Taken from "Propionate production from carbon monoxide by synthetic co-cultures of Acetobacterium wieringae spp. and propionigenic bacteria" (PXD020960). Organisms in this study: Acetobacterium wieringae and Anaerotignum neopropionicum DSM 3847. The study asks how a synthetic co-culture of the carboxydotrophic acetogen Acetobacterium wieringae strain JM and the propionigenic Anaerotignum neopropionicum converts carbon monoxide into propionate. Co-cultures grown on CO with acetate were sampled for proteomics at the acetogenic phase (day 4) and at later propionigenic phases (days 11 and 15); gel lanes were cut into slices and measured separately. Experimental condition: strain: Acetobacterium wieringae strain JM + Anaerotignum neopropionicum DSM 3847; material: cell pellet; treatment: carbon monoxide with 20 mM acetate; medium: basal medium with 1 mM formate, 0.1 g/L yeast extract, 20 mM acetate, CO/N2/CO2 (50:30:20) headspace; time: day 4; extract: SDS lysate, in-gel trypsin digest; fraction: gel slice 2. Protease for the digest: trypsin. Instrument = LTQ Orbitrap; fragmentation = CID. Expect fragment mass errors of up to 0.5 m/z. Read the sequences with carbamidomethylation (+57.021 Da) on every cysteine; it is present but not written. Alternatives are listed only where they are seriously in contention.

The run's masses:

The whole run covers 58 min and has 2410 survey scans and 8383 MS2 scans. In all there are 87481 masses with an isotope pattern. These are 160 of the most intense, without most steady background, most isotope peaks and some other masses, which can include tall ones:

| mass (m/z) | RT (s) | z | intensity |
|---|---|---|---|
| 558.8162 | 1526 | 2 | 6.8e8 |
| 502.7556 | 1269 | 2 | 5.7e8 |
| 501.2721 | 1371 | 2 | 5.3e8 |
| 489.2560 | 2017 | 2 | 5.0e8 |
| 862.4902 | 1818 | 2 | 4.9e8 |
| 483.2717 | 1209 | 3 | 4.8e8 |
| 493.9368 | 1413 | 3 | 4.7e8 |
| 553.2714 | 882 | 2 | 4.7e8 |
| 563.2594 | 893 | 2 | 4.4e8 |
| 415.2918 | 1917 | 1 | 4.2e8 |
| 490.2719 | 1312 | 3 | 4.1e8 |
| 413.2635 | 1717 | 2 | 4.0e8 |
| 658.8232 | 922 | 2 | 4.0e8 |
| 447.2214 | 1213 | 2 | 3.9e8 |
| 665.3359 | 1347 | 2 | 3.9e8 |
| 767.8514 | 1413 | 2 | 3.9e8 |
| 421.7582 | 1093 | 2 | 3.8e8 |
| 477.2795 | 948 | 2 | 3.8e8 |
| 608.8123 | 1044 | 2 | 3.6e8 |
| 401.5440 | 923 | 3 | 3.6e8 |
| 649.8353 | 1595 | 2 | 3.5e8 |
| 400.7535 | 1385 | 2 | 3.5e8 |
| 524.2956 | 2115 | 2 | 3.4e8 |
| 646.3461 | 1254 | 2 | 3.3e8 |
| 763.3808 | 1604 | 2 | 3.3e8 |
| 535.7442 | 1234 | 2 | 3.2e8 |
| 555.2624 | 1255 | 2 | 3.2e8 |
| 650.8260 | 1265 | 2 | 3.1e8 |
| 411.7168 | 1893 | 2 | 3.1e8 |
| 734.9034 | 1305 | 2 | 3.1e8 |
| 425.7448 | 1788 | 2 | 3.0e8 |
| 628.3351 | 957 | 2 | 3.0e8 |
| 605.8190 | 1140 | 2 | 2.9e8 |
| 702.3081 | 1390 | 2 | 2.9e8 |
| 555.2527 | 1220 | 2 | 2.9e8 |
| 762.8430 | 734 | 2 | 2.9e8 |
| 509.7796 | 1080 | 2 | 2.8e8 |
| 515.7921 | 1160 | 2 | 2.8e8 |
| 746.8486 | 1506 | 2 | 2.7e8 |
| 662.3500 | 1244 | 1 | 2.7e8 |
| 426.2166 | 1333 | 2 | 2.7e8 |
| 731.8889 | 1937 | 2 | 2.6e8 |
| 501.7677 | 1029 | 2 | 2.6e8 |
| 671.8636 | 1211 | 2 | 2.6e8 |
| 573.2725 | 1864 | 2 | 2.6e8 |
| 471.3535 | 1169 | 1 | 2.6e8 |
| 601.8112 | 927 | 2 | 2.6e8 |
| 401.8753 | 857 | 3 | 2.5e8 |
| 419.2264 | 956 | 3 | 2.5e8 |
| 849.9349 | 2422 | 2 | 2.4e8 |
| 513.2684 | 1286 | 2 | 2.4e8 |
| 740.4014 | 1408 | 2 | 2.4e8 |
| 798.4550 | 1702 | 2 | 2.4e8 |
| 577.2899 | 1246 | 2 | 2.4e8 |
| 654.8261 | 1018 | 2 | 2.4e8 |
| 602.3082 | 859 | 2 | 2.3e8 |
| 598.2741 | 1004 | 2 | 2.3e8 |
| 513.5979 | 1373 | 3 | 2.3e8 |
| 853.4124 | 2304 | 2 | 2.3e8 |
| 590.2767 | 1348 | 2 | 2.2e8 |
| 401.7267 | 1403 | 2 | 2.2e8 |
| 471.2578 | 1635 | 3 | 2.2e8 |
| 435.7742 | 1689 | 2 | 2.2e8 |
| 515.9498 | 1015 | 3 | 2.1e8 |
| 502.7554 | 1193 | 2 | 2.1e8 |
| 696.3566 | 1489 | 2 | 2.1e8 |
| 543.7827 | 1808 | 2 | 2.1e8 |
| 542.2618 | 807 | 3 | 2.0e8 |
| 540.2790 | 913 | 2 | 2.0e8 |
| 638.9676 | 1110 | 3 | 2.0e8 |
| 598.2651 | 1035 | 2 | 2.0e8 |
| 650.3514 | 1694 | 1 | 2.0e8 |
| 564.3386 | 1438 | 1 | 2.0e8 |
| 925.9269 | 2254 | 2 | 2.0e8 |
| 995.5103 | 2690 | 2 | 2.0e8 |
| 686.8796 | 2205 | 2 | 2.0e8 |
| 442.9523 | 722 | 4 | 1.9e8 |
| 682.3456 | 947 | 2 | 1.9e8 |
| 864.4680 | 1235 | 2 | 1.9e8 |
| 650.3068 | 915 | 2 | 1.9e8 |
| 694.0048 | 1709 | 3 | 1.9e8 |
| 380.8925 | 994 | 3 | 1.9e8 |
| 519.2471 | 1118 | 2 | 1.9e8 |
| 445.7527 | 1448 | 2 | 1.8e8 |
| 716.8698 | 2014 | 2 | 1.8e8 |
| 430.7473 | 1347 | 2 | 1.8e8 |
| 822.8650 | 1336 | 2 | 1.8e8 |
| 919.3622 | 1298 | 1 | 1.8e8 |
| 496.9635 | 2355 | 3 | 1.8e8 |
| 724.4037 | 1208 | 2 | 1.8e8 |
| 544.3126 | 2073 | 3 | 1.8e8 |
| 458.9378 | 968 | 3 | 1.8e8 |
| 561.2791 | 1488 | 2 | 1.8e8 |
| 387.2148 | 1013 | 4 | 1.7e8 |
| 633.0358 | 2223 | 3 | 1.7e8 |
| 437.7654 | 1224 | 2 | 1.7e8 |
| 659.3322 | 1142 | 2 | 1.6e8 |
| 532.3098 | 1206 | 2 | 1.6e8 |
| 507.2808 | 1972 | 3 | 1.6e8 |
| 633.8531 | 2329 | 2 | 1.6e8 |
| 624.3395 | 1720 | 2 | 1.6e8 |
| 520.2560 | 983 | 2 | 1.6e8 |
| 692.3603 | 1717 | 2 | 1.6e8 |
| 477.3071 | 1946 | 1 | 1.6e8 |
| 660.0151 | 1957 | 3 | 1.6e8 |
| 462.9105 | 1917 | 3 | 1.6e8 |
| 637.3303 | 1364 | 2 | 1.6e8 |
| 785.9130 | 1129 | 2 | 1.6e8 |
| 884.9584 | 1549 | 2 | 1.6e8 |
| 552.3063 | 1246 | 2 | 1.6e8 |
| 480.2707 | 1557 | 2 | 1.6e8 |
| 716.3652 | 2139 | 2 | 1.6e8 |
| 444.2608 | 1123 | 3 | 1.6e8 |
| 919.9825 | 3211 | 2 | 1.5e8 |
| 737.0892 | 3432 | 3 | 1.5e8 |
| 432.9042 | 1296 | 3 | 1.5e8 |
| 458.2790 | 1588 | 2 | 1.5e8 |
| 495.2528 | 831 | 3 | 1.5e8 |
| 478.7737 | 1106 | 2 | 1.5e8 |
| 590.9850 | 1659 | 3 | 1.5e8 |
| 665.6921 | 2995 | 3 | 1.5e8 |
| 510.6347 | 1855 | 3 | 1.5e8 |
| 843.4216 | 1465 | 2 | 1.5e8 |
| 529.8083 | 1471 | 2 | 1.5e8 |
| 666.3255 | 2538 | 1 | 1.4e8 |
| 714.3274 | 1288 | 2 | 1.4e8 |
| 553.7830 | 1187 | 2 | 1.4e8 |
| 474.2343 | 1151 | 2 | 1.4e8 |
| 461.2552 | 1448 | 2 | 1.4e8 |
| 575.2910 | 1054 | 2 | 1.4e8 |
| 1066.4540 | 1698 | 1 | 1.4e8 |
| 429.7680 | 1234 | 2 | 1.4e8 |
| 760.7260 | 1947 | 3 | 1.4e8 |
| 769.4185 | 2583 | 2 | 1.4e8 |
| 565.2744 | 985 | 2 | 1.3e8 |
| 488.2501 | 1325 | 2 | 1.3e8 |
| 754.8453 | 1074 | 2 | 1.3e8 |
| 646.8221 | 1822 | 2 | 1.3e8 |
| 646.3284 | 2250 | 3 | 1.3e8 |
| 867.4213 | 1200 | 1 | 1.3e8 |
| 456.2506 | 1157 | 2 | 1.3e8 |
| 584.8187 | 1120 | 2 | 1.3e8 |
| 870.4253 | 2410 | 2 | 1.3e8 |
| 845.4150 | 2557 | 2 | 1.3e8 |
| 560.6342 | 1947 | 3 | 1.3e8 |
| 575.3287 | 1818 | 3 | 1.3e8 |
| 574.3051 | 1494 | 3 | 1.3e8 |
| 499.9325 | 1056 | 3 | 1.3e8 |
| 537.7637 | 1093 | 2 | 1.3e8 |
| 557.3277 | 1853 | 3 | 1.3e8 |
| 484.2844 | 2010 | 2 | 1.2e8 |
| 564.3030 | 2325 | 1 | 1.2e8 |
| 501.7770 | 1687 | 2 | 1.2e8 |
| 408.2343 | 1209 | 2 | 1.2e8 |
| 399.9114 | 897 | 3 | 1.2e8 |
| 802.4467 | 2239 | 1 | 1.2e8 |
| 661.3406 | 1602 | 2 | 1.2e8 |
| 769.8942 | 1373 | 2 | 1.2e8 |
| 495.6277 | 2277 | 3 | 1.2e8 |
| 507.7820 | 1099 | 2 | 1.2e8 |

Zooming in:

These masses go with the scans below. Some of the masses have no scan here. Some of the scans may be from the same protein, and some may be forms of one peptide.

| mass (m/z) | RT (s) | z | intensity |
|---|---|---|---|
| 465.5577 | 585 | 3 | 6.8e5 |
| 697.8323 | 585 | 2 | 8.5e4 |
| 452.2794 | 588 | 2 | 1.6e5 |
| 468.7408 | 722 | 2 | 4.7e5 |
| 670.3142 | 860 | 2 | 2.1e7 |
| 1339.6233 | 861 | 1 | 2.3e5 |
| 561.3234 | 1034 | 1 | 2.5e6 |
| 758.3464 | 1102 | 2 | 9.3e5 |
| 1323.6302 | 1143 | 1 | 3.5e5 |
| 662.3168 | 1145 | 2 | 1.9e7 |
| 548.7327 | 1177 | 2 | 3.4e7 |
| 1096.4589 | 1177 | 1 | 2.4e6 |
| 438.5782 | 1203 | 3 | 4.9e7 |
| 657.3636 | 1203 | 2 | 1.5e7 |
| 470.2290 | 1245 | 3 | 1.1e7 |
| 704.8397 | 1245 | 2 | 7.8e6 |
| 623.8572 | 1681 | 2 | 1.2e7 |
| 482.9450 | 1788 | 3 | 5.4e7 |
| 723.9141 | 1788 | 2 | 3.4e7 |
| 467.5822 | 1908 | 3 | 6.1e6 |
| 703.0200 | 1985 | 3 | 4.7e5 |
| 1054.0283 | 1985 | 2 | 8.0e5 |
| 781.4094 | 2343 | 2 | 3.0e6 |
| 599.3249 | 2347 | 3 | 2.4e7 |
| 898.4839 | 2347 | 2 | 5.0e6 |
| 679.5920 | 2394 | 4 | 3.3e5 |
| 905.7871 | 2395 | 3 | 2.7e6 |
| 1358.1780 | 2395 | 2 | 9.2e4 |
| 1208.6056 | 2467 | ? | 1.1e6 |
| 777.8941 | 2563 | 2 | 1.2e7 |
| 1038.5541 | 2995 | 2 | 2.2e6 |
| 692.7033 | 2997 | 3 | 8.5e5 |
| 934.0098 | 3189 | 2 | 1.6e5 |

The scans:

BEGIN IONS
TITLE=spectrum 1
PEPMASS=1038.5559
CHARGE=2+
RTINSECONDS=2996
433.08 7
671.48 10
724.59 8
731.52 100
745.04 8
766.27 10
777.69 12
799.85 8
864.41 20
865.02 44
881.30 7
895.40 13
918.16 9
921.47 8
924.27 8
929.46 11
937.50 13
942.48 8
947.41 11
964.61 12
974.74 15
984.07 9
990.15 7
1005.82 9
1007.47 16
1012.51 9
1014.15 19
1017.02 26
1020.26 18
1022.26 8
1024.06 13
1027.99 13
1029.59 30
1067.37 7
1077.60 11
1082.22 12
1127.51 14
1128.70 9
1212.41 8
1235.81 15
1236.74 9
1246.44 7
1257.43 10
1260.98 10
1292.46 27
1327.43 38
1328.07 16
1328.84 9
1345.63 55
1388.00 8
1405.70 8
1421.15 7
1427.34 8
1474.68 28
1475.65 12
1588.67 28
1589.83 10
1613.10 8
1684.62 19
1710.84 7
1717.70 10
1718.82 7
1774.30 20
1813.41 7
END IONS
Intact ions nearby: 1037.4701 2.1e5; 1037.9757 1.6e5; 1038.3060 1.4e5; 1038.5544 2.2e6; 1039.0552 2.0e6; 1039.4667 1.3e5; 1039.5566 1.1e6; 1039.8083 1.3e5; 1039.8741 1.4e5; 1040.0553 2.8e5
Candidate: SFIPLLIGTGCSVPGIMASR (99%)
From: Ferrous iron transport protein B (feoB, A0ABY6HAG4)
Ion assignments:
| m/z | ion |
|---|---|
| 731.52 | y7 |
| 1077.60 | y10 |
| 1235.81 | y12 |
| 1292.46 | y13 |
| 1405.70 | y14 |
| 865.02 | y17(2+) |
| 921.47 | y18(2+) |
| 671.48 | b6 |
| 942.48 | b9 |
| 1246.44 | b12 |
| 1345.63 | b13 |
| 1613.10 | b16 |
| 1710.84 | y17-H2O |
| 1029.59 | parent-H2O(2+) |
| 1236.74 | y12+i |

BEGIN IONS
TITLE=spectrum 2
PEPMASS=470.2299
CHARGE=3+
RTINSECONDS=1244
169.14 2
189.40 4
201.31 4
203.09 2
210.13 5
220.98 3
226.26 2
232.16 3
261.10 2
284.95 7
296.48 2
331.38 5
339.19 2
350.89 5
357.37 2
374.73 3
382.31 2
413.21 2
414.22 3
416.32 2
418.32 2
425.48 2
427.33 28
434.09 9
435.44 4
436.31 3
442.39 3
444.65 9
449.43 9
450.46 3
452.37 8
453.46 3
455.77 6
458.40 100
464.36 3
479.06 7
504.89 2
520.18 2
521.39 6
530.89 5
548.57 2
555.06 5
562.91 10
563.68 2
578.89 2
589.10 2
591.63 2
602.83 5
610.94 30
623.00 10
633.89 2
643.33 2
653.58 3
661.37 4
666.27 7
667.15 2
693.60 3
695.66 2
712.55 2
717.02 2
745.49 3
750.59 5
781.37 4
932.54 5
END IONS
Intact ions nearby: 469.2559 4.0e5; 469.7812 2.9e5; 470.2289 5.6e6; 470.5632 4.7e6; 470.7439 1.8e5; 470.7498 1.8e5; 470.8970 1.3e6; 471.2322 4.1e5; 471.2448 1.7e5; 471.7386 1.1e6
Candidate: STTEHPDFYAIK (85%)
From: Ferrous iron transport protein B (feoB, A0ABY6HAG4)
Ion assignments:
| m/z | ion |
|---|---|
| 331.38 | y3 |
| 427.33 | y7(2+) |
| 610.94 | y10(2+) |
| 661.37 | y11(2+) |
| 458.40 | b8(2+) |
| 449.43 | b8-H2O(2+) |
| 623.00 | b11-H2O(2+) |

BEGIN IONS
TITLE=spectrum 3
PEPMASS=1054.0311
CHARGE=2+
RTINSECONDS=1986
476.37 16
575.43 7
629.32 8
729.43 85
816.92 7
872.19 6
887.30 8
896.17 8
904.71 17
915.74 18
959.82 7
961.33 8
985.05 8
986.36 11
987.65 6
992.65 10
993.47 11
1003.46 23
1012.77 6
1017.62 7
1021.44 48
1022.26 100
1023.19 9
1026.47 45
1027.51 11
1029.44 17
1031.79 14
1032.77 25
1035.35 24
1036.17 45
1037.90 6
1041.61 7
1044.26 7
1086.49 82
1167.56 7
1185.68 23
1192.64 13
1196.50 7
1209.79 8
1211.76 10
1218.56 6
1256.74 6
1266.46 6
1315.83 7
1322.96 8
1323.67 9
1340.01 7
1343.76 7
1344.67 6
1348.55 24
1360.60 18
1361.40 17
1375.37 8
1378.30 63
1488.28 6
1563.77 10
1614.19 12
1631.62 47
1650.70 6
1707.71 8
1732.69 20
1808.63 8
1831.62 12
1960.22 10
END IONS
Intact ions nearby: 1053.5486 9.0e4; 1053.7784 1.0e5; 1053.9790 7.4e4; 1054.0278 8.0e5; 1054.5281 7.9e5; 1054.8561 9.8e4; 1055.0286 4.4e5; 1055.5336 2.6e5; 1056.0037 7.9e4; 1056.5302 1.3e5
Candidate: NALTGSSQYVGNWPGVTVEK (99%)
From: Ferrous iron transport protein B (feoB, A0ABY6HAG4)
Ion assignments:
| m/z | ion |
|---|---|
| 476.37 | y4 |
| 575.43 | y5 |
| 729.43 | y7 |
| 1029.44 | y9 |
| 1086.49 | y10 |
| 1185.68 | y11 |
| 1348.55 | y12 |
| 1563.77 | y14 |
| 1650.70 | y15 |
| 1707.71 | y16 |
| 1808.63 | y17 |
| 961.33 | y18(2+) |
| 1021.44 | b10 |
| 1192.64 | b12 |
| 1378.30 | b13 |
| 1631.62 | b16 |
| 1732.69 | b17 |
| 1831.62 | b18 |
| 1167.56 | y11-H2O |
| 816.92 | y15-H2O(2+) |
| 896.17 | y17-H2O(2+) |
| 1003.46 | b10-H2O |
| 1360.60 | b13-H2O |
| 993.47 | a10 |
| 1361.40 | b13-H2O+i |

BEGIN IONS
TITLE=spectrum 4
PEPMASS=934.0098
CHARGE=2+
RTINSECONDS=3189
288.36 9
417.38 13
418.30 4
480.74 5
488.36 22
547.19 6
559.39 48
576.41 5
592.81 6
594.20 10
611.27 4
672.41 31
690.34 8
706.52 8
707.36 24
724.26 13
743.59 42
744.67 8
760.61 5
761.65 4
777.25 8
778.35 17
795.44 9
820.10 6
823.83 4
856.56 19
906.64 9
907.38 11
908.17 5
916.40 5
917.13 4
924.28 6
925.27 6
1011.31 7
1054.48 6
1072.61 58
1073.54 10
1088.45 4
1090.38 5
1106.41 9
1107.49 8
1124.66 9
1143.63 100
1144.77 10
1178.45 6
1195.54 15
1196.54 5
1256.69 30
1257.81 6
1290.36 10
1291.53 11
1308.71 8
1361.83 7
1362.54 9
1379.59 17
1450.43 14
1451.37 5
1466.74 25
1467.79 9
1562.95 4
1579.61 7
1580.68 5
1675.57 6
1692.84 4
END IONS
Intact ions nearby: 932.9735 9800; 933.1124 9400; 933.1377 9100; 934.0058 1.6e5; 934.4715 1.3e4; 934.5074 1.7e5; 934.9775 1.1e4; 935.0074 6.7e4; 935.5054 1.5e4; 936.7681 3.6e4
Candidate: NGDNPLLAESIALAAELR (90%)
From: DUF924 family protein (ACWI_29100, A0A1F2PFY4)
Ion assignments:
| m/z | ion |
|---|---|
| 288.36 | y2 |
| 417.38 | y3 |
| 488.36 | y4 |
| 559.39 | y5 |
| 672.41 | y6 |
| 743.59 | y7 |
| 856.56 | y8 |
| 1072.61 | y10 |
| 1143.63 | y11 |
| 1256.69 | y12 |
| 1466.74 | y14 |
| 611.27 | b6 |
| 724.26 | b7 |
| 795.44 | b8 |
| 924.28 | b9 |
| 1011.31 | b10 |
| 1124.66 | b11 |
| 1195.54 | b12 |
| 1308.71 | b13 |
| 1379.59 | b14 |
| 1579.61 | b16 |
| 1692.84 | b17 |
| 1054.48 | y10-H2O |
| 594.20 | b6-NH3 |
| 706.52 | b7-H2O |
| 707.36 | b7-NH3 |
| 777.25 | b8-H2O |
| 778.35 | b8-NH3 |
| 907.38 | b9-NH3 |
| 1106.41 | b11-H2O |
| 1178.45 | b12-NH3 |
| 1291.53 | b13-NH3 |
| 1361.83 | b14-H2O |
| 418.30 | y3+i |
| 744.67 | y7+i |
| 1073.54 | y10+i |
| 1144.77 | y11+i |
| 1196.54 | b12+i |
| 1257.81 | y12+i |
| 1467.79 | y14+i |
| 1580.68 | b16+i |

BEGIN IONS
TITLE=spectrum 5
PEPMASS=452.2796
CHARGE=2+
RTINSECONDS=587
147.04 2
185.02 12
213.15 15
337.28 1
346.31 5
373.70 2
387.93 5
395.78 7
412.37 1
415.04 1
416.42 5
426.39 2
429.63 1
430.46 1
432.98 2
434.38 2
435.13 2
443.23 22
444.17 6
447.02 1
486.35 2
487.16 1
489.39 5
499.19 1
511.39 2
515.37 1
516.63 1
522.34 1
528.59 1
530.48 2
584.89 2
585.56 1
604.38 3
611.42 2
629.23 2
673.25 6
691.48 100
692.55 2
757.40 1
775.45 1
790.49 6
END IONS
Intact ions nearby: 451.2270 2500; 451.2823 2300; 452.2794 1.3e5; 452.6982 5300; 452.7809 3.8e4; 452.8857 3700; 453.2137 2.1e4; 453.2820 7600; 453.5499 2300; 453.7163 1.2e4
Candidate: IVSDTIKK (99%)
From: Ferrous iron transport protein B (feoB, A0ABY6HAG4)
Ion assignments:
| m/z | ion |
|---|---|
| 489.39 | y4 |
| 604.38 | y5 |
| 691.48 | y6 |
| 346.31 | y6(2+) |
| 790.49 | y7 |
| 395.78 | y7(2+) |
| 213.15 | b2 |
| 629.23 | b6 |
| 673.25 | y6-H2O |
| 185.02 | a2 |
| 443.23 | parent-H2O(2+) |
| 692.55 | y6+i |

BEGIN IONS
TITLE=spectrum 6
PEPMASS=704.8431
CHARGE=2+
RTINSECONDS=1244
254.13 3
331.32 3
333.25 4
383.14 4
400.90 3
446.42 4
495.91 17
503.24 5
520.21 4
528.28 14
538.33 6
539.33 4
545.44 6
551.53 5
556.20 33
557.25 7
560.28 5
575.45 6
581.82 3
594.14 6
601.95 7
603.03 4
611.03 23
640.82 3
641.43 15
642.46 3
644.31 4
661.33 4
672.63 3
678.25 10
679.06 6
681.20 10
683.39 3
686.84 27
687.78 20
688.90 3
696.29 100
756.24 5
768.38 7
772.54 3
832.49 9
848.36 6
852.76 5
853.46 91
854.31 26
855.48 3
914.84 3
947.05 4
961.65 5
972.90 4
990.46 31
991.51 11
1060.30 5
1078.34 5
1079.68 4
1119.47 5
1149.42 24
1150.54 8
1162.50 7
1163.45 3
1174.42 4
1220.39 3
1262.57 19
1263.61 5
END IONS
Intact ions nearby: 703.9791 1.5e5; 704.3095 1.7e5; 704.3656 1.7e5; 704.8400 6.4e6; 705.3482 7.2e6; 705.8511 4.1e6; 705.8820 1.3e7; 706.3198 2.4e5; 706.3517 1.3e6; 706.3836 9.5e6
The same neutral mass as scan 2, at another charge and at about the same time. Shared peaks include scan 2's y3, y10(2+) and y11(2+).
Candidate: STTEHPDFYAIK (99%)
From: Ferrous iron transport protein B (feoB, A0ABY6HAG4)
Ion assignments:
| m/z | ion |
|---|---|
| 331.32 | y3 |
| 641.43 | y5 |
| 853.46 | y7 |
| 990.46 | y8 |
| 495.91 | y8(2+) |
| 1119.47 | y9 |
| 560.28 | y9(2+) |
| 611.03 | y10(2+) |
| 661.33 | y11(2+) |
| 556.20 | b5 |
| 768.38 | b7 |
| 1078.34 | b9 |
| 1149.42 | b10 |
| 1262.57 | b11 |
| 538.33 | b5-H2O |
| 528.28 | a5 |
| 696.29 | parent-H2O(2+) |
| 557.25 | b5+i |
| 642.46 | y5+i |
| 854.31 | y7+i |
| 991.51 | y8+i |
| 1150.54 | b10+i |
| 1263.61 | b11+i |

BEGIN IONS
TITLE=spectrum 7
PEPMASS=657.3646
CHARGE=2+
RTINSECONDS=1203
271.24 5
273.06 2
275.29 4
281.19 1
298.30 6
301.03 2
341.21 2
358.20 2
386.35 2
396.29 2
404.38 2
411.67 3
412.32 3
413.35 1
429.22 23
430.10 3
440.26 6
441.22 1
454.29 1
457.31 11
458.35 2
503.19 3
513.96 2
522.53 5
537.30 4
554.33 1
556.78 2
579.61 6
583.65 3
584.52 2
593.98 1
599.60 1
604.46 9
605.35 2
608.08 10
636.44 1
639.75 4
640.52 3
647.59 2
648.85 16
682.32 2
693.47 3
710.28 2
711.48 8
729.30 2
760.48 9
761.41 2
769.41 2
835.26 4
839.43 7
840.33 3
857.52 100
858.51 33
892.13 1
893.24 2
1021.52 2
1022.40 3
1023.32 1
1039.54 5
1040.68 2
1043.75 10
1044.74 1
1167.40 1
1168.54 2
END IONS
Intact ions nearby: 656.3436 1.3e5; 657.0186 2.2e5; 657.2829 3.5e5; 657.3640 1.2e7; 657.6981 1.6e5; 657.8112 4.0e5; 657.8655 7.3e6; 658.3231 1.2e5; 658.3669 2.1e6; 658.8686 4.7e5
Candidate: VGNWPGVTVEKK (99%)
From: Ferrous iron transport protein B (feoB, A0ABY6HAG4)
Ion assignments:
| m/z | ion |
|---|---|
| 275.29 | y2 |
| 604.46 | y5 |
| 760.48 | y7 |
| 857.52 | y8 |
| 1043.75 | y9 |
| 522.53 | y9(2+) |
| 579.61 | y10(2+) |
| 608.08 | y11(2+) |
| 271.24 | b3 |
| 457.31 | b4 |
| 1039.54 | b10 |
| 440.26 | b4-NH3 |
| 537.30 | b5-NH3 |
| 693.47 | b7-NH3 |
| 429.22 | a4 or y8(2+) |
| 441.22 | b4-NH3+i |
| 458.35 | b4+i |
| 605.35 | y5+i |
| 761.41 | y7+i |
| 858.51 | y8+i |
| 1040.68 | b10+i |
| 1044.74 | y9+i |

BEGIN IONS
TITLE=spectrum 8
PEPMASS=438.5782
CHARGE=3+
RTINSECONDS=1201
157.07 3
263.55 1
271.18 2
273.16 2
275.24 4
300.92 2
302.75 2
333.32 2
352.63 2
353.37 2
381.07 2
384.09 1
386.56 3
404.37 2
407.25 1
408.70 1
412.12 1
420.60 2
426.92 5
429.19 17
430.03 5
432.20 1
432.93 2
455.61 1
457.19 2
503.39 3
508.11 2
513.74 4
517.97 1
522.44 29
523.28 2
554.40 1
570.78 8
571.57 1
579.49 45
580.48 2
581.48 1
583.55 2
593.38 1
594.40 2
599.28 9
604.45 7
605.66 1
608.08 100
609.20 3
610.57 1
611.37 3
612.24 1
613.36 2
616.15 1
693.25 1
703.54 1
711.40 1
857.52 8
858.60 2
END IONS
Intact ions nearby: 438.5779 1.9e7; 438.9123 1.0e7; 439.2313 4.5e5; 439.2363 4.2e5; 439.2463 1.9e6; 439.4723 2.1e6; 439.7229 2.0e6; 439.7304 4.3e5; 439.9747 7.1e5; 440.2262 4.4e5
Same neutral mass as scan 7, at another charge and at about the same time. The peaks in common include that scan's y2, y5, y8, y9(2+), y10(2+) and y11(2+).
Candidate: VGNWPGVTVEKK (99%)
From: Ferrous iron transport protein B (feoB, A0ABY6HAG4)
Ion assignments:
| m/z | ion |
|---|---|
| 275.24 | y2 |
| 503.39 | y4 |
| 604.45 | y5 |
| 302.75 | y5(2+) |
| 857.52 | y8 |
| 522.44 | y9(2+) |
| 579.49 | y10(2+) |
| 608.08 | y11(2+) |
| 157.07 | b2 |
| 611.37 | b6 |
| 429.19 | y8(2+) or a4 |
| 570.78 | y10-NH3(2+) or y10-H2O(2+) |
| 599.28 | y11-NH3(2+) or y11-H2O(2+) |
| 612.24 | b6+i |
| 858.60 | y8+i |

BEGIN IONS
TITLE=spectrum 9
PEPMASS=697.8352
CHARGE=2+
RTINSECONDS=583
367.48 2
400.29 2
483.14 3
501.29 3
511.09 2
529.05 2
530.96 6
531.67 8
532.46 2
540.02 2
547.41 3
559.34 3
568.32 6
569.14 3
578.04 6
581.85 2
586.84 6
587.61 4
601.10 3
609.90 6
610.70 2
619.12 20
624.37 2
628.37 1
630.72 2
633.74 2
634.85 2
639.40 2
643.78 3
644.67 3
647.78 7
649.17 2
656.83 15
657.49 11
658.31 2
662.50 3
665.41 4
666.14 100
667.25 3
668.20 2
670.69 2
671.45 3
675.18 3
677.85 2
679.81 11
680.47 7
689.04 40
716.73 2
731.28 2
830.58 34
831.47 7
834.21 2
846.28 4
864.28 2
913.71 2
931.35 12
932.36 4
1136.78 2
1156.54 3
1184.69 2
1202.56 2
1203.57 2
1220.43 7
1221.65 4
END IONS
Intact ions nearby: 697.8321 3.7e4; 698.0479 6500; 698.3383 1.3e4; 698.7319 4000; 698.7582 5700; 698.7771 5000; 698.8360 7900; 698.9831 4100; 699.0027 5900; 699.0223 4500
Candidate: ASTGM(ox)TPSDKIDR (99%)
From: Ferrous iron transport protein B (feoB, A0ABY6HAG4)
Ion assignments:
| m/z | ion |
|---|---|
| 830.58 | y7 |
| 931.35 | y8 |
| 568.32 | y10(2+) |
| 619.12 | y11(2+) |
| 864.28 | b9 |
| 1220.43 | b12 |
| 846.28 | b9-H2O |
| 1202.56 | b12-H2O |
| 689.04 | parent-H2O(2+) |
| 831.47 | y7+i |
| 932.36 | y8+i |

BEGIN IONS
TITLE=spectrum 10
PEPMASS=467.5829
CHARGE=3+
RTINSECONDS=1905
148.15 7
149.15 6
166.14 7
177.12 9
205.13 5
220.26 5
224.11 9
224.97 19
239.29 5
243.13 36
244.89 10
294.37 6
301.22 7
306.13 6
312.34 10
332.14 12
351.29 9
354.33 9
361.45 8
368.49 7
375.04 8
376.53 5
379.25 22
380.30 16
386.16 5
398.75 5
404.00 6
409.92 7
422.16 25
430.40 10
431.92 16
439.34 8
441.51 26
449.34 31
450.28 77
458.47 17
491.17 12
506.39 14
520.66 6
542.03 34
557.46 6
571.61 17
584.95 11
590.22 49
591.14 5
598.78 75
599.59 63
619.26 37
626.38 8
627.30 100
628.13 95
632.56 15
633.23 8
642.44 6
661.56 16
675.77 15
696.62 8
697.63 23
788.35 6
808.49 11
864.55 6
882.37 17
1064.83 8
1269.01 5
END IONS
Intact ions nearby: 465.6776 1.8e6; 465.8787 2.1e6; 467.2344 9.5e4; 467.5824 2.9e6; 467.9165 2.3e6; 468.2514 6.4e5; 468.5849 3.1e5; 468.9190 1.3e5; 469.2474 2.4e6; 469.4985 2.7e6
Candidate: no reliable match

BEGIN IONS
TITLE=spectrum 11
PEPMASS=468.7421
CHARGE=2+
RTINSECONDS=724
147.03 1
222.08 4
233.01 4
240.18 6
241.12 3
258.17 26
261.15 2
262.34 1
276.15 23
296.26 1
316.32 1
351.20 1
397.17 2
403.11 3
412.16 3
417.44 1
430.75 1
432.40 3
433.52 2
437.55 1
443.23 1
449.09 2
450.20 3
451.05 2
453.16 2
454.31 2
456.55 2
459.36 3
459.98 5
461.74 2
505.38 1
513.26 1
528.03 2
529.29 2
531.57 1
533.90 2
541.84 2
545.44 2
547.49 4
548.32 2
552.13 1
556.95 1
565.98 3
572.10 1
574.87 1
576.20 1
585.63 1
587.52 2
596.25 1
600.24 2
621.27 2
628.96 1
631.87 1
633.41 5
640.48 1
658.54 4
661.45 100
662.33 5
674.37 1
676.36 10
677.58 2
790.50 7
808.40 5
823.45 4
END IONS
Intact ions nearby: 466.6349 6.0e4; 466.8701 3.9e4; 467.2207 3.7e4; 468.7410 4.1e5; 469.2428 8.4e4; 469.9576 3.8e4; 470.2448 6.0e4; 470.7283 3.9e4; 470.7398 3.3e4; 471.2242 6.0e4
Candidate: LFERDEK (95%)
From: Ferrous iron transport protein B (feoB, A0ABY6HAG4)
Ion assignments:
| m/z | ion |
|---|---|
| 276.15 | y2 |
| 547.49 | y4 |
| 676.36 | y5 |
| 823.45 | y6 |
| 261.15 | b2 |
| 661.45 | b5 |
| 790.50 | b6 |
| 258.17 | y2-H2O |
| 658.54 | y5-H2O |
| 633.41 | a5 |
| 459.98 | parent-H2O(2+) |
| 662.33 | b5+i |

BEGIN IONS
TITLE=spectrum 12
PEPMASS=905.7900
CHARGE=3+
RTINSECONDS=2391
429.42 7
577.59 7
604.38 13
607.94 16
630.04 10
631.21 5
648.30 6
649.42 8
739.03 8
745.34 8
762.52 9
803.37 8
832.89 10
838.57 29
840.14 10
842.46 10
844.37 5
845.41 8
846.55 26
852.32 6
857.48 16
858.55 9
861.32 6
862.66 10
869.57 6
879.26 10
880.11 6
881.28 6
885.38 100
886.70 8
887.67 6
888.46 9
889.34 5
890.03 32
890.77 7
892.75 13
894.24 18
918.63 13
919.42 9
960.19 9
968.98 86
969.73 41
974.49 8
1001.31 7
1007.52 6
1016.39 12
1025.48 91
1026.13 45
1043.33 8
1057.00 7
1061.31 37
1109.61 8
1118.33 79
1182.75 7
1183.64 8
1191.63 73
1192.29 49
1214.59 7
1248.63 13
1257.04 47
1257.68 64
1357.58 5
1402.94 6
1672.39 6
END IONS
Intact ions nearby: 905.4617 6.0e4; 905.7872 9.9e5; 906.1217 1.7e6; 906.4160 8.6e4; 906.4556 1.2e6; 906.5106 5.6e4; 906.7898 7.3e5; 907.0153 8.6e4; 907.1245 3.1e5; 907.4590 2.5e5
Relative to scan 7, this peptide measures about 1401.63 Da heavier. Recurring here: scan 7's y5, y8 and y11(2+).
Candidate: TTMFNALTGSSQYVGNWPGVTVEKK (99%)
From: Ferrous iron transport protein B (feoB, A0ABY6HAG4)
Ion assignments:
| m/z | ion |
|---|---|
| 604.38 | y5 |
| 857.48 | y8 |
| 429.42 | y8(2+) |
| 1214.59 | y11 |
| 607.94 | y11(2+) |
| 739.03 | y13(2+) |
| 846.55 | y15(2+) |
| 890.03 | y16(2+) |
| 918.63 | y17(2+) |
| 968.98 | y18(2+) |
| 1025.48 | y19(2+) |
| 1061.31 | y20(2+) |
| 1118.33 | y21(2+) |
| 1191.63 | y22(2+) |
| 1257.04 | y23(2+) |
| 838.57 | y23(3+) |
| 960.19 | y18-H2O(2+) |
| 1182.75 | y22-H2O(2+) |
| 858.55 | y8+i |

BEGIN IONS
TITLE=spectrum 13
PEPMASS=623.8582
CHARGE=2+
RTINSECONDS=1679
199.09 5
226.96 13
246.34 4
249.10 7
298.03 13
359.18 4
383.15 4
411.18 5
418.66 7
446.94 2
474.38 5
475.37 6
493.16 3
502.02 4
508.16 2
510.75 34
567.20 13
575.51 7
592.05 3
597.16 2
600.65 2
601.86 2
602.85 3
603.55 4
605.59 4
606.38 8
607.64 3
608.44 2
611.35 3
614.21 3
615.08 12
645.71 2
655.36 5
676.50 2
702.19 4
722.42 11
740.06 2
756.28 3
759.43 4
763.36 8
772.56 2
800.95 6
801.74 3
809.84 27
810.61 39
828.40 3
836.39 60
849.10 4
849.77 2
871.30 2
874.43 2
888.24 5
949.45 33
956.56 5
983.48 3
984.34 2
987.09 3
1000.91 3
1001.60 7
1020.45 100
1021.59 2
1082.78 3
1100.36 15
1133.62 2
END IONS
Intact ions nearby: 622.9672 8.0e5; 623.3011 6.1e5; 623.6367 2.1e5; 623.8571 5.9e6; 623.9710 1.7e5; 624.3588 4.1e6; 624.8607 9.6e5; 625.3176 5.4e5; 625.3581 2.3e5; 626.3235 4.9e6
Candidate: ILALNM(ox)TDIVK (99%)
From: Ferrous iron transport protein B (feoB, A0ABY6HAG4)
Ion assignments:
| m/z | ion |
|---|---|
| 359.18 | y3 |
| 474.38 | y4 |
| 722.42 | y6 |
| 836.39 | y7 |
| 949.45 | y8 |
| 1020.45 | y9 |
| 510.75 | y9(2+) |
| 1133.62 | y10 |
| 567.20 | y10(2+) |
| 226.96 | b2 |
| 298.03 | b3 |
| 411.18 | b4 |
| 888.24 | b8 |
| 1001.60 | b9 |
| 1100.36 | b10 |
| 508.16 | b5-NH3 |
| 655.36 | b6-NH3 |
| 756.28 | b7-NH3 |
| 871.30 | b8-NH3 |
| 983.48 | b9-H2O |
| 199.09 | a2 |
| 383.15 | a4 |
| 615.08 | parent-H2O(2+) |
| 1021.59 | y9+i |

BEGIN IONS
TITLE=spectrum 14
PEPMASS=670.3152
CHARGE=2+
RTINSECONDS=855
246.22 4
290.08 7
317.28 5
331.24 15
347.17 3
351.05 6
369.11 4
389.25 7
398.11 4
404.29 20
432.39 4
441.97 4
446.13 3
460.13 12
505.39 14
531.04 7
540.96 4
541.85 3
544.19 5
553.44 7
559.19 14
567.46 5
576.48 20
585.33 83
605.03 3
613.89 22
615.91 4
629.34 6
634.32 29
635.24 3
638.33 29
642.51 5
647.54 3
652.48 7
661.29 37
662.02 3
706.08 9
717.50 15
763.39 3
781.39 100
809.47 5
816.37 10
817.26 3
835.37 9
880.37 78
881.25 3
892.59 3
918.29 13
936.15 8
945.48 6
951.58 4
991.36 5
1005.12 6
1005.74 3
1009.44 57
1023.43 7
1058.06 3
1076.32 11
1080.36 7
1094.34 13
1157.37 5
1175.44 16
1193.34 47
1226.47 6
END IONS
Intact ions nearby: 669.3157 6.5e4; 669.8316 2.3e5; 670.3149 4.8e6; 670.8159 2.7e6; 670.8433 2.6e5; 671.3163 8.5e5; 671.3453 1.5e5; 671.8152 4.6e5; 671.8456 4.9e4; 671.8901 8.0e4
Candidate: LGCEVM(ox)ETSAVK (99%)
From: Ferrous iron transport protein B (feoB, A0ABY6HAG4)
Ion assignments:
| m/z | ion |
|---|---|
| 246.22 | y2 |
| 317.28 | y3 |
| 404.29 | y4 |
| 634.32 | y6 |
| 781.39 | y7 |
| 880.37 | y8 |
| 1009.44 | y9 |
| 585.33 | y10(2+) |
| 1226.47 | y11 |
| 613.89 | y11(2+) |
| 331.24 | b3 |
| 460.13 | b4 |
| 559.19 | b5 |
| 706.08 | b6 |
| 835.37 | b7 |
| 936.15 | b8 |
| 1023.43 | b9 |
| 1094.34 | b10 |
| 1193.34 | b11 |
| 763.39 | y7-H2O |
| 991.36 | y9-H2O |
| 576.48 | y10-H2O(2+) |
| 918.29 | b8-H2O |
| 1076.32 | b10-H2O |
| 1175.44 | b11-H2O |
| 505.39 | y5 or y9(2+) |
| 661.29 | parent-H2O(2+) |
| 635.24 | y6+i |
| 881.25 | y8+i |

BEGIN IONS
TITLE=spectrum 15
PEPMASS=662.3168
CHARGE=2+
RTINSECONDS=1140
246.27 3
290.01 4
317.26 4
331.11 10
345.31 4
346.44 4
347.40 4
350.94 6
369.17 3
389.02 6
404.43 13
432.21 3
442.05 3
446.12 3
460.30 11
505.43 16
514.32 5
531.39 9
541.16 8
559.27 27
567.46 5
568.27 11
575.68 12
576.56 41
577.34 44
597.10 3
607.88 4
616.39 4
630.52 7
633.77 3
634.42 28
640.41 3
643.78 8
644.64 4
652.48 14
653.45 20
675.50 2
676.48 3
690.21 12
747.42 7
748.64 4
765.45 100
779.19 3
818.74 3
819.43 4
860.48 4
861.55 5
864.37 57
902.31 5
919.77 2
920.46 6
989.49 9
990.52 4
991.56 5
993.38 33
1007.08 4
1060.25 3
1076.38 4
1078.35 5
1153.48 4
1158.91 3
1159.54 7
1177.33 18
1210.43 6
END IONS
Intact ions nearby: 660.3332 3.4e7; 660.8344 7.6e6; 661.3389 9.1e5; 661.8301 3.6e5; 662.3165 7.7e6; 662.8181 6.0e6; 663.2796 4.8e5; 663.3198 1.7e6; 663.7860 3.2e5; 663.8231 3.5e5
Compared with scan 14, this peptide measures about 16.00 Da lighter. Shared peaks include that scan's b3, b4, b5, y2, y3, y4 and y6. Shifted by that mass: scan 14's b6 to 690.21, b7 to 819.43, b8 to 920.46, b10 to 1078.35, b11 to 1177.33.
Candidate: LGCEVMETSAVK (99%)
From: Ferrous iron transport protein B (feoB, A0ABY6HAG4)
Ion assignments:
| m/z | ion |
|---|---|
| 246.27 | y2 |
| 317.26 | y3 |
| 404.43 | y4 |
| 505.43 | y5 |
| 634.42 | y6 |
| 765.45 | y7 |
| 864.37 | y8 |
| 993.38 | y9 |
| 1153.48 | y10 |
| 577.34 | y10(2+) |
| 1210.43 | y11 |
| 331.11 | b3 |
| 460.30 | b4 |
| 559.27 | b5 |
| 690.21 | b6 |
| 819.43 | b7 |
| 920.46 | b8 |
| 1078.35 | b10 |
| 1177.33 | b11 |
| 616.39 | y6-H2O |
| 747.42 | y7-H2O |
| 568.27 | y10-H2O(2+) |
| 442.05 | b4-H2O |
| 541.16 | b5-H2O |
| 902.31 | b8-H2O |
| 989.49 | b9-H2O |
| 1159.54 | b11-H2O |
| 432.21 | a4 |
| 531.39 | a5 |
| 653.45 | parent-H2O(2+) |
| 990.52 | b9-H2O+i |

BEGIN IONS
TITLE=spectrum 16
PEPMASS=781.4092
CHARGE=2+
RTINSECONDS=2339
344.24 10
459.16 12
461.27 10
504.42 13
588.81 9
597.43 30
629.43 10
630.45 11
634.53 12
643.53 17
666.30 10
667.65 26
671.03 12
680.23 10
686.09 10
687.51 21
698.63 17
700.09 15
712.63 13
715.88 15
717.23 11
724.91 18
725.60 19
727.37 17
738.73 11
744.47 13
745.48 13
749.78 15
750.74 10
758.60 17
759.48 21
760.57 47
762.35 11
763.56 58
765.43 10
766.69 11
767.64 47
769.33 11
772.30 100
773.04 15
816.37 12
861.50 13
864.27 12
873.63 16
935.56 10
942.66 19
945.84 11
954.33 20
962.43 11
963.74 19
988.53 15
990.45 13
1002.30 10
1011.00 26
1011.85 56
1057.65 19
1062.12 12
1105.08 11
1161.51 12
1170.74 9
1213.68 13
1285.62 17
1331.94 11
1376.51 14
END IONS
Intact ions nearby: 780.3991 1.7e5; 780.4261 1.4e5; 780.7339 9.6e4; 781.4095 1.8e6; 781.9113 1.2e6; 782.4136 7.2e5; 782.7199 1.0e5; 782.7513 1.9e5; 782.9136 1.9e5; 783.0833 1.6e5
Candidate: IMVLCEGRVTGIVD (60%)
From: ABC transporter ATP-binding protein (mglA, A0A1F2PGP5), if the peptide is right
Ion assignments:
| m/z | ion |
|---|---|
| 504.42 | y5 |
| 759.48 | y7 |
| 816.37 | y8 |
| 724.91 | y13(2+) |
| 344.24 | b3 |
| 772.30 | parent-H2O(2+) |

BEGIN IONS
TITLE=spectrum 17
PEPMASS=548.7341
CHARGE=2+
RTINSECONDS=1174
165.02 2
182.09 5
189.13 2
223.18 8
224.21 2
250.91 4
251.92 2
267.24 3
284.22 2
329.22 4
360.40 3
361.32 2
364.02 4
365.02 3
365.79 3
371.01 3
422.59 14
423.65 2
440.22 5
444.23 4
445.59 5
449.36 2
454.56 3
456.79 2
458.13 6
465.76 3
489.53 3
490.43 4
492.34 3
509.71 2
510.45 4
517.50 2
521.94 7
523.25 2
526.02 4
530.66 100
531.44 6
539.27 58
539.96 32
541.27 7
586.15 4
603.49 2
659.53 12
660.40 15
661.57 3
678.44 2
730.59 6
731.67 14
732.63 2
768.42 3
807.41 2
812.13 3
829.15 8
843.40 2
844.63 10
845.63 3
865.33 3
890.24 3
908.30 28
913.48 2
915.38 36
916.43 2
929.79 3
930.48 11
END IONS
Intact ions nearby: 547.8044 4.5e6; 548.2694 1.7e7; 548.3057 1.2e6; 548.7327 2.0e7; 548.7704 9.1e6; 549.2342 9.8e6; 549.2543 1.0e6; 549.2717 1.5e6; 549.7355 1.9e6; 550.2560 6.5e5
Against scan 6, this peptide measures about 312.22 Da lighter. Shared peaks include scan 6's b7. Moved by the same mass: that scan's y5 to 329.22 (y2 here), y7 to 541.27 (y4 here), y9 to 807.41 (y6 here).
Candidate: STTEHPDFY (99%)
From: Ferrous iron transport protein B (feoB, A0ABY6HAG4)
Ion assignments:
| m/z | ion |
|---|---|
| 182.09 | y1 |
| 329.22 | y2 |
| 444.23 | y3 |
| 541.27 | y4 |
| 807.41 | y6 |
| 908.30 | y7 |
| 189.13 | b2 |
| 768.42 | b7 |
| 915.38 | b8 |
| 523.25 | y4-H2O |
| 539.27 | parent-H2O(2+) |
| 916.43 | b8+i |

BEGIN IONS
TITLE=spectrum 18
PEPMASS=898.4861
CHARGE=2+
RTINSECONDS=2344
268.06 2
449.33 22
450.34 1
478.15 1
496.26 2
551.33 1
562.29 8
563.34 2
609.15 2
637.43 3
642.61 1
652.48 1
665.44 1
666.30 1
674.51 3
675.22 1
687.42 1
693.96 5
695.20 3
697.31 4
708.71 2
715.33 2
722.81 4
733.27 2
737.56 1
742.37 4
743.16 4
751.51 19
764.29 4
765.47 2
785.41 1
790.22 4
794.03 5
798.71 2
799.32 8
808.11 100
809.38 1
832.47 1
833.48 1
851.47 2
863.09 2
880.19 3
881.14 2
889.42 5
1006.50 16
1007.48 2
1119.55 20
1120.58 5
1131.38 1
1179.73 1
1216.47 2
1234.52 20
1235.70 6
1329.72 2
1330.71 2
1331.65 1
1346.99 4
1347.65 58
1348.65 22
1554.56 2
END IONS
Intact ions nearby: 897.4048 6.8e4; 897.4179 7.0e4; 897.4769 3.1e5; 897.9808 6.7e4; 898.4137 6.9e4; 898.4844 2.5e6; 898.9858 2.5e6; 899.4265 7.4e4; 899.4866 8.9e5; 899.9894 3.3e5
Candidate: LKGHNDVEIIDLPGIY (99%)
From: Ferrous iron transport protein B (feoB, A0ABY6HAG4)
Ion assignments:
| m/z | ion |
|---|---|
| 449.33 | y4 |
| 562.29 | y5 |
| 790.22 | y7 |
| 764.29 | b7 |
| 1006.50 | b9 |
| 1119.55 | b10 |
| 1234.52 | b11 |
| 1347.65 | b12 |
| 722.81 | b13(2+) |
| 751.51 | b14(2+) |
| 808.11 | b15(2+) |
| 1329.72 | b12-H2O |
| 889.42 | parent-H2O(2+) |
| 450.34 | y4+i |
| 563.34 | y5+i |
| 765.47 | b7+i |
| 1007.48 | b9+i |
| 1120.58 | b10+i |
| 1235.70 | b11+i |
| 1348.65 | b12+i |

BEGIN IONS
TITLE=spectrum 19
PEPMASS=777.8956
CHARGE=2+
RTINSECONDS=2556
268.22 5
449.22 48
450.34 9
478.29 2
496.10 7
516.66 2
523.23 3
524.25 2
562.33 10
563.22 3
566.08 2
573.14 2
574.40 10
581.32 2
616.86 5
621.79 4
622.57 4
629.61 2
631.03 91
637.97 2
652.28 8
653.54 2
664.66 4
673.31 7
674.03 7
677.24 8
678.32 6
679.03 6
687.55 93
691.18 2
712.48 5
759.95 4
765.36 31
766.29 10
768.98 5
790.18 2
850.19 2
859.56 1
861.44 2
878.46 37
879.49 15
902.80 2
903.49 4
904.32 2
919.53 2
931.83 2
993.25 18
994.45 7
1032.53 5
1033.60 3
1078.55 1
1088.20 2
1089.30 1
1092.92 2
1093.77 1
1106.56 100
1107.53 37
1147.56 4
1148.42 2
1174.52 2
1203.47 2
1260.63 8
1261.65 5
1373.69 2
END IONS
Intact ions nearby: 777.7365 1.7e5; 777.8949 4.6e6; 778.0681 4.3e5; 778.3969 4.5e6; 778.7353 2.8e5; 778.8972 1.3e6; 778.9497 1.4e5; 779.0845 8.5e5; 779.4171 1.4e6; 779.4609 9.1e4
Relative to scan 18, this peptide measures about 241.18 Da lighter. Recurring here: scan 18's y4 and y5. Shifted by that mass, divided by the ion's charge: scan 18's b7 to 523.23 (b5 here), b9 to 765.36 (b7 here), b10 to 878.46 (b8 here), b12 to 1106.56 (b10 here), b14(2+) to 631.03 (b12(2+) here).
Candidate: GHNDVEIIDLPGIY (99%)
From: Ferrous iron transport protein B (feoB, A0ABY6HAG4)
Ion assignments:
| m/z | ion |
|---|---|
| 449.22 | y4 |
| 562.33 | y5 |
| 677.24 | y6 |
| 903.49 | y8 |
| 1032.53 | y9 |
| 523.23 | b5 |
| 652.28 | b6 |
| 765.36 | b7 |
| 878.46 | b8 |
| 1106.56 | b10 |
| 1260.63 | b12 |
| 631.03 | b12(2+) |
| 1373.69 | b13 |
| 687.55 | b13(2+) |
| 861.44 | b8-NH3 |
| 768.98 | parent-H2O(2+) |
| 450.34 | y4+i |
| 563.22 | y5+i |
| 766.29 | b7+i |
| 879.49 | b8+i |
| 904.32 | y8+i |
| 1033.60 | y9+i |
| 1107.53 | b10+i |
| 1261.65 | b12+i |

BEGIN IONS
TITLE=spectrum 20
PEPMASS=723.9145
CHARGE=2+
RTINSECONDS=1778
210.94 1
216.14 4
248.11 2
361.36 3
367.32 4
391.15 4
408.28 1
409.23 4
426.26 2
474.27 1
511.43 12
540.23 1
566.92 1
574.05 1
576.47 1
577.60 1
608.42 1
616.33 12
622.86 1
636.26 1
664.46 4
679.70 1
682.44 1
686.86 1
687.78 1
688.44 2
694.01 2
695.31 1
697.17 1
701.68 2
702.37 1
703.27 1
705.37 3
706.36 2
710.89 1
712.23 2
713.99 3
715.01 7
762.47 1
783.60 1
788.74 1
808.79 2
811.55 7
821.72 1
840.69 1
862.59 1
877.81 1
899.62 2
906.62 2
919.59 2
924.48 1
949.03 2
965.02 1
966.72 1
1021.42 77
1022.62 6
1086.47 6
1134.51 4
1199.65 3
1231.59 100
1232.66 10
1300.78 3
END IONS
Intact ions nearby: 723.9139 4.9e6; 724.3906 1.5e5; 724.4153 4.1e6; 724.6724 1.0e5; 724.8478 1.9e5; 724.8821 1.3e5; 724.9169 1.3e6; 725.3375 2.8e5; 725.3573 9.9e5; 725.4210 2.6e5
Candidate: SKPLPIFSTDITK (99%)
From: Ferrous iron transport protein B (feoB, A0ABY6HAG4)
Ion assignments:
| m/z | ion |
|---|---|
| 361.36 | y3 |
| 664.46 | y6 |
| 811.55 | y7 |
| 1021.42 | y9 |
| 511.43 | y9(2+) |
| 1134.51 | y10 |
| 1231.59 | y11 |
| 616.33 | y11(2+) |
| 216.14 | b2 |
| 1086.47 | b10 |
| 1199.65 | b11 |
| 1300.78 | b12 |
| 906.62 | y8-H2O |
| 409.23 | b4-NH3 |
| 715.01 | parent-H2O(2+) |
| 1022.62 | y9+i |
| 1232.66 | y11+i |

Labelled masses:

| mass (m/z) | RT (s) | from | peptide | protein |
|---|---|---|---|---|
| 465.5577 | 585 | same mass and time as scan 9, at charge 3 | ASTGM(ox)TPSDKIDR | feoB |
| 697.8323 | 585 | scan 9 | ASTGM(ox)TPSDKIDR | feoB |
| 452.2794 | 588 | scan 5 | IVSDTIKK | feoB |
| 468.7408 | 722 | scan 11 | LFERDEK | feoB |
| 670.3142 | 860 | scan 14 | LGCEVM(ox)ETSAVK | feoB |
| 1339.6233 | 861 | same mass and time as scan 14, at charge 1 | LGCEVM(ox)ETSAVK | feoB |
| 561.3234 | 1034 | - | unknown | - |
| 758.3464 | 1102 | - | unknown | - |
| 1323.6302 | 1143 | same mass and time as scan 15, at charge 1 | LGCEVMETSAVK | feoB |
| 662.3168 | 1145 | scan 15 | LGCEVMETSAVK | feoB |
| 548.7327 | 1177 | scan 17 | STTEHPDFY | feoB |
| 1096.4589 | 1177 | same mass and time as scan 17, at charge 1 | STTEHPDFY | feoB |
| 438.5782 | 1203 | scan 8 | VGNWPGVTVEKK | feoB |
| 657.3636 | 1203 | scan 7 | VGNWPGVTVEKK | feoB |
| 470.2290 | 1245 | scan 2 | STTEHPDFYAIK | feoB |
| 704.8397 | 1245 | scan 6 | STTEHPDFYAIK | feoB |
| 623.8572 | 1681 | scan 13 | ILALNM(ox)TDIVK | feoB |
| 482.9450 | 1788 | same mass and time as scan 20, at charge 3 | SKPLPIFSTDITK | feoB |
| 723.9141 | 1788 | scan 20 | SKPLPIFSTDITK | feoB |
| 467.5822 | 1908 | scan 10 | unknown | - |
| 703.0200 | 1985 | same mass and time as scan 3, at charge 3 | NALTGSSQYVGNWPGVTVEK | feoB |
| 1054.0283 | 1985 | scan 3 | NALTGSSQYVGNWPGVTVEK | feoB |
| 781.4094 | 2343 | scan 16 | IMVLCEGRVTGIVD (uncertain) | mglA, if the peptide is right |
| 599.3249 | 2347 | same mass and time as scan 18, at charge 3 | LKGHNDVEIIDLPGIY | feoB |
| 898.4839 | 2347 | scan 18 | LKGHNDVEIIDLPGIY | feoB |
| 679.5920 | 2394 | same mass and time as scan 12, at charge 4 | TTMFNALTGSSQYVGNWPGVTVEKK | feoB |
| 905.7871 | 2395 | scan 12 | TTMFNALTGSSQYVGNWPGVTVEKK | feoB |
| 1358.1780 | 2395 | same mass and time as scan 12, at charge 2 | TTMFNALTGSSQYVGNWPGVTVEKK | feoB |
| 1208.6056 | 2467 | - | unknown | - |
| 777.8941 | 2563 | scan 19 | GHNDVEIIDLPGIY | feoB |
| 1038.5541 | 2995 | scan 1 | SFIPLLIGTGCSVPGIMASR | feoB |
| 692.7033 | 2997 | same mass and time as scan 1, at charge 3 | SFIPLLIGTGCSVPGIMASR | feoB |
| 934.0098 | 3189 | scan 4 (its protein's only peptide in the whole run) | NGDNPLLAESIALAAELR | DUF924 family protein (A0A1F2PFY4) (rests on one peptide) |

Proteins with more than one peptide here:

- Scans 1, 2, 3, 5, 6, 7, 8, 9, 11, 12, 13, 14, 15, 17, 18, 19 and 20: 14 peptides of Ferrous iron transport protein B (feoB, A0ABY6HAG4). These scans cover residues 16-40, 44-59, 110-120, 135-146, 167-179, 192-210, 255-262, 264-276 and 395-414 of its 713 residues.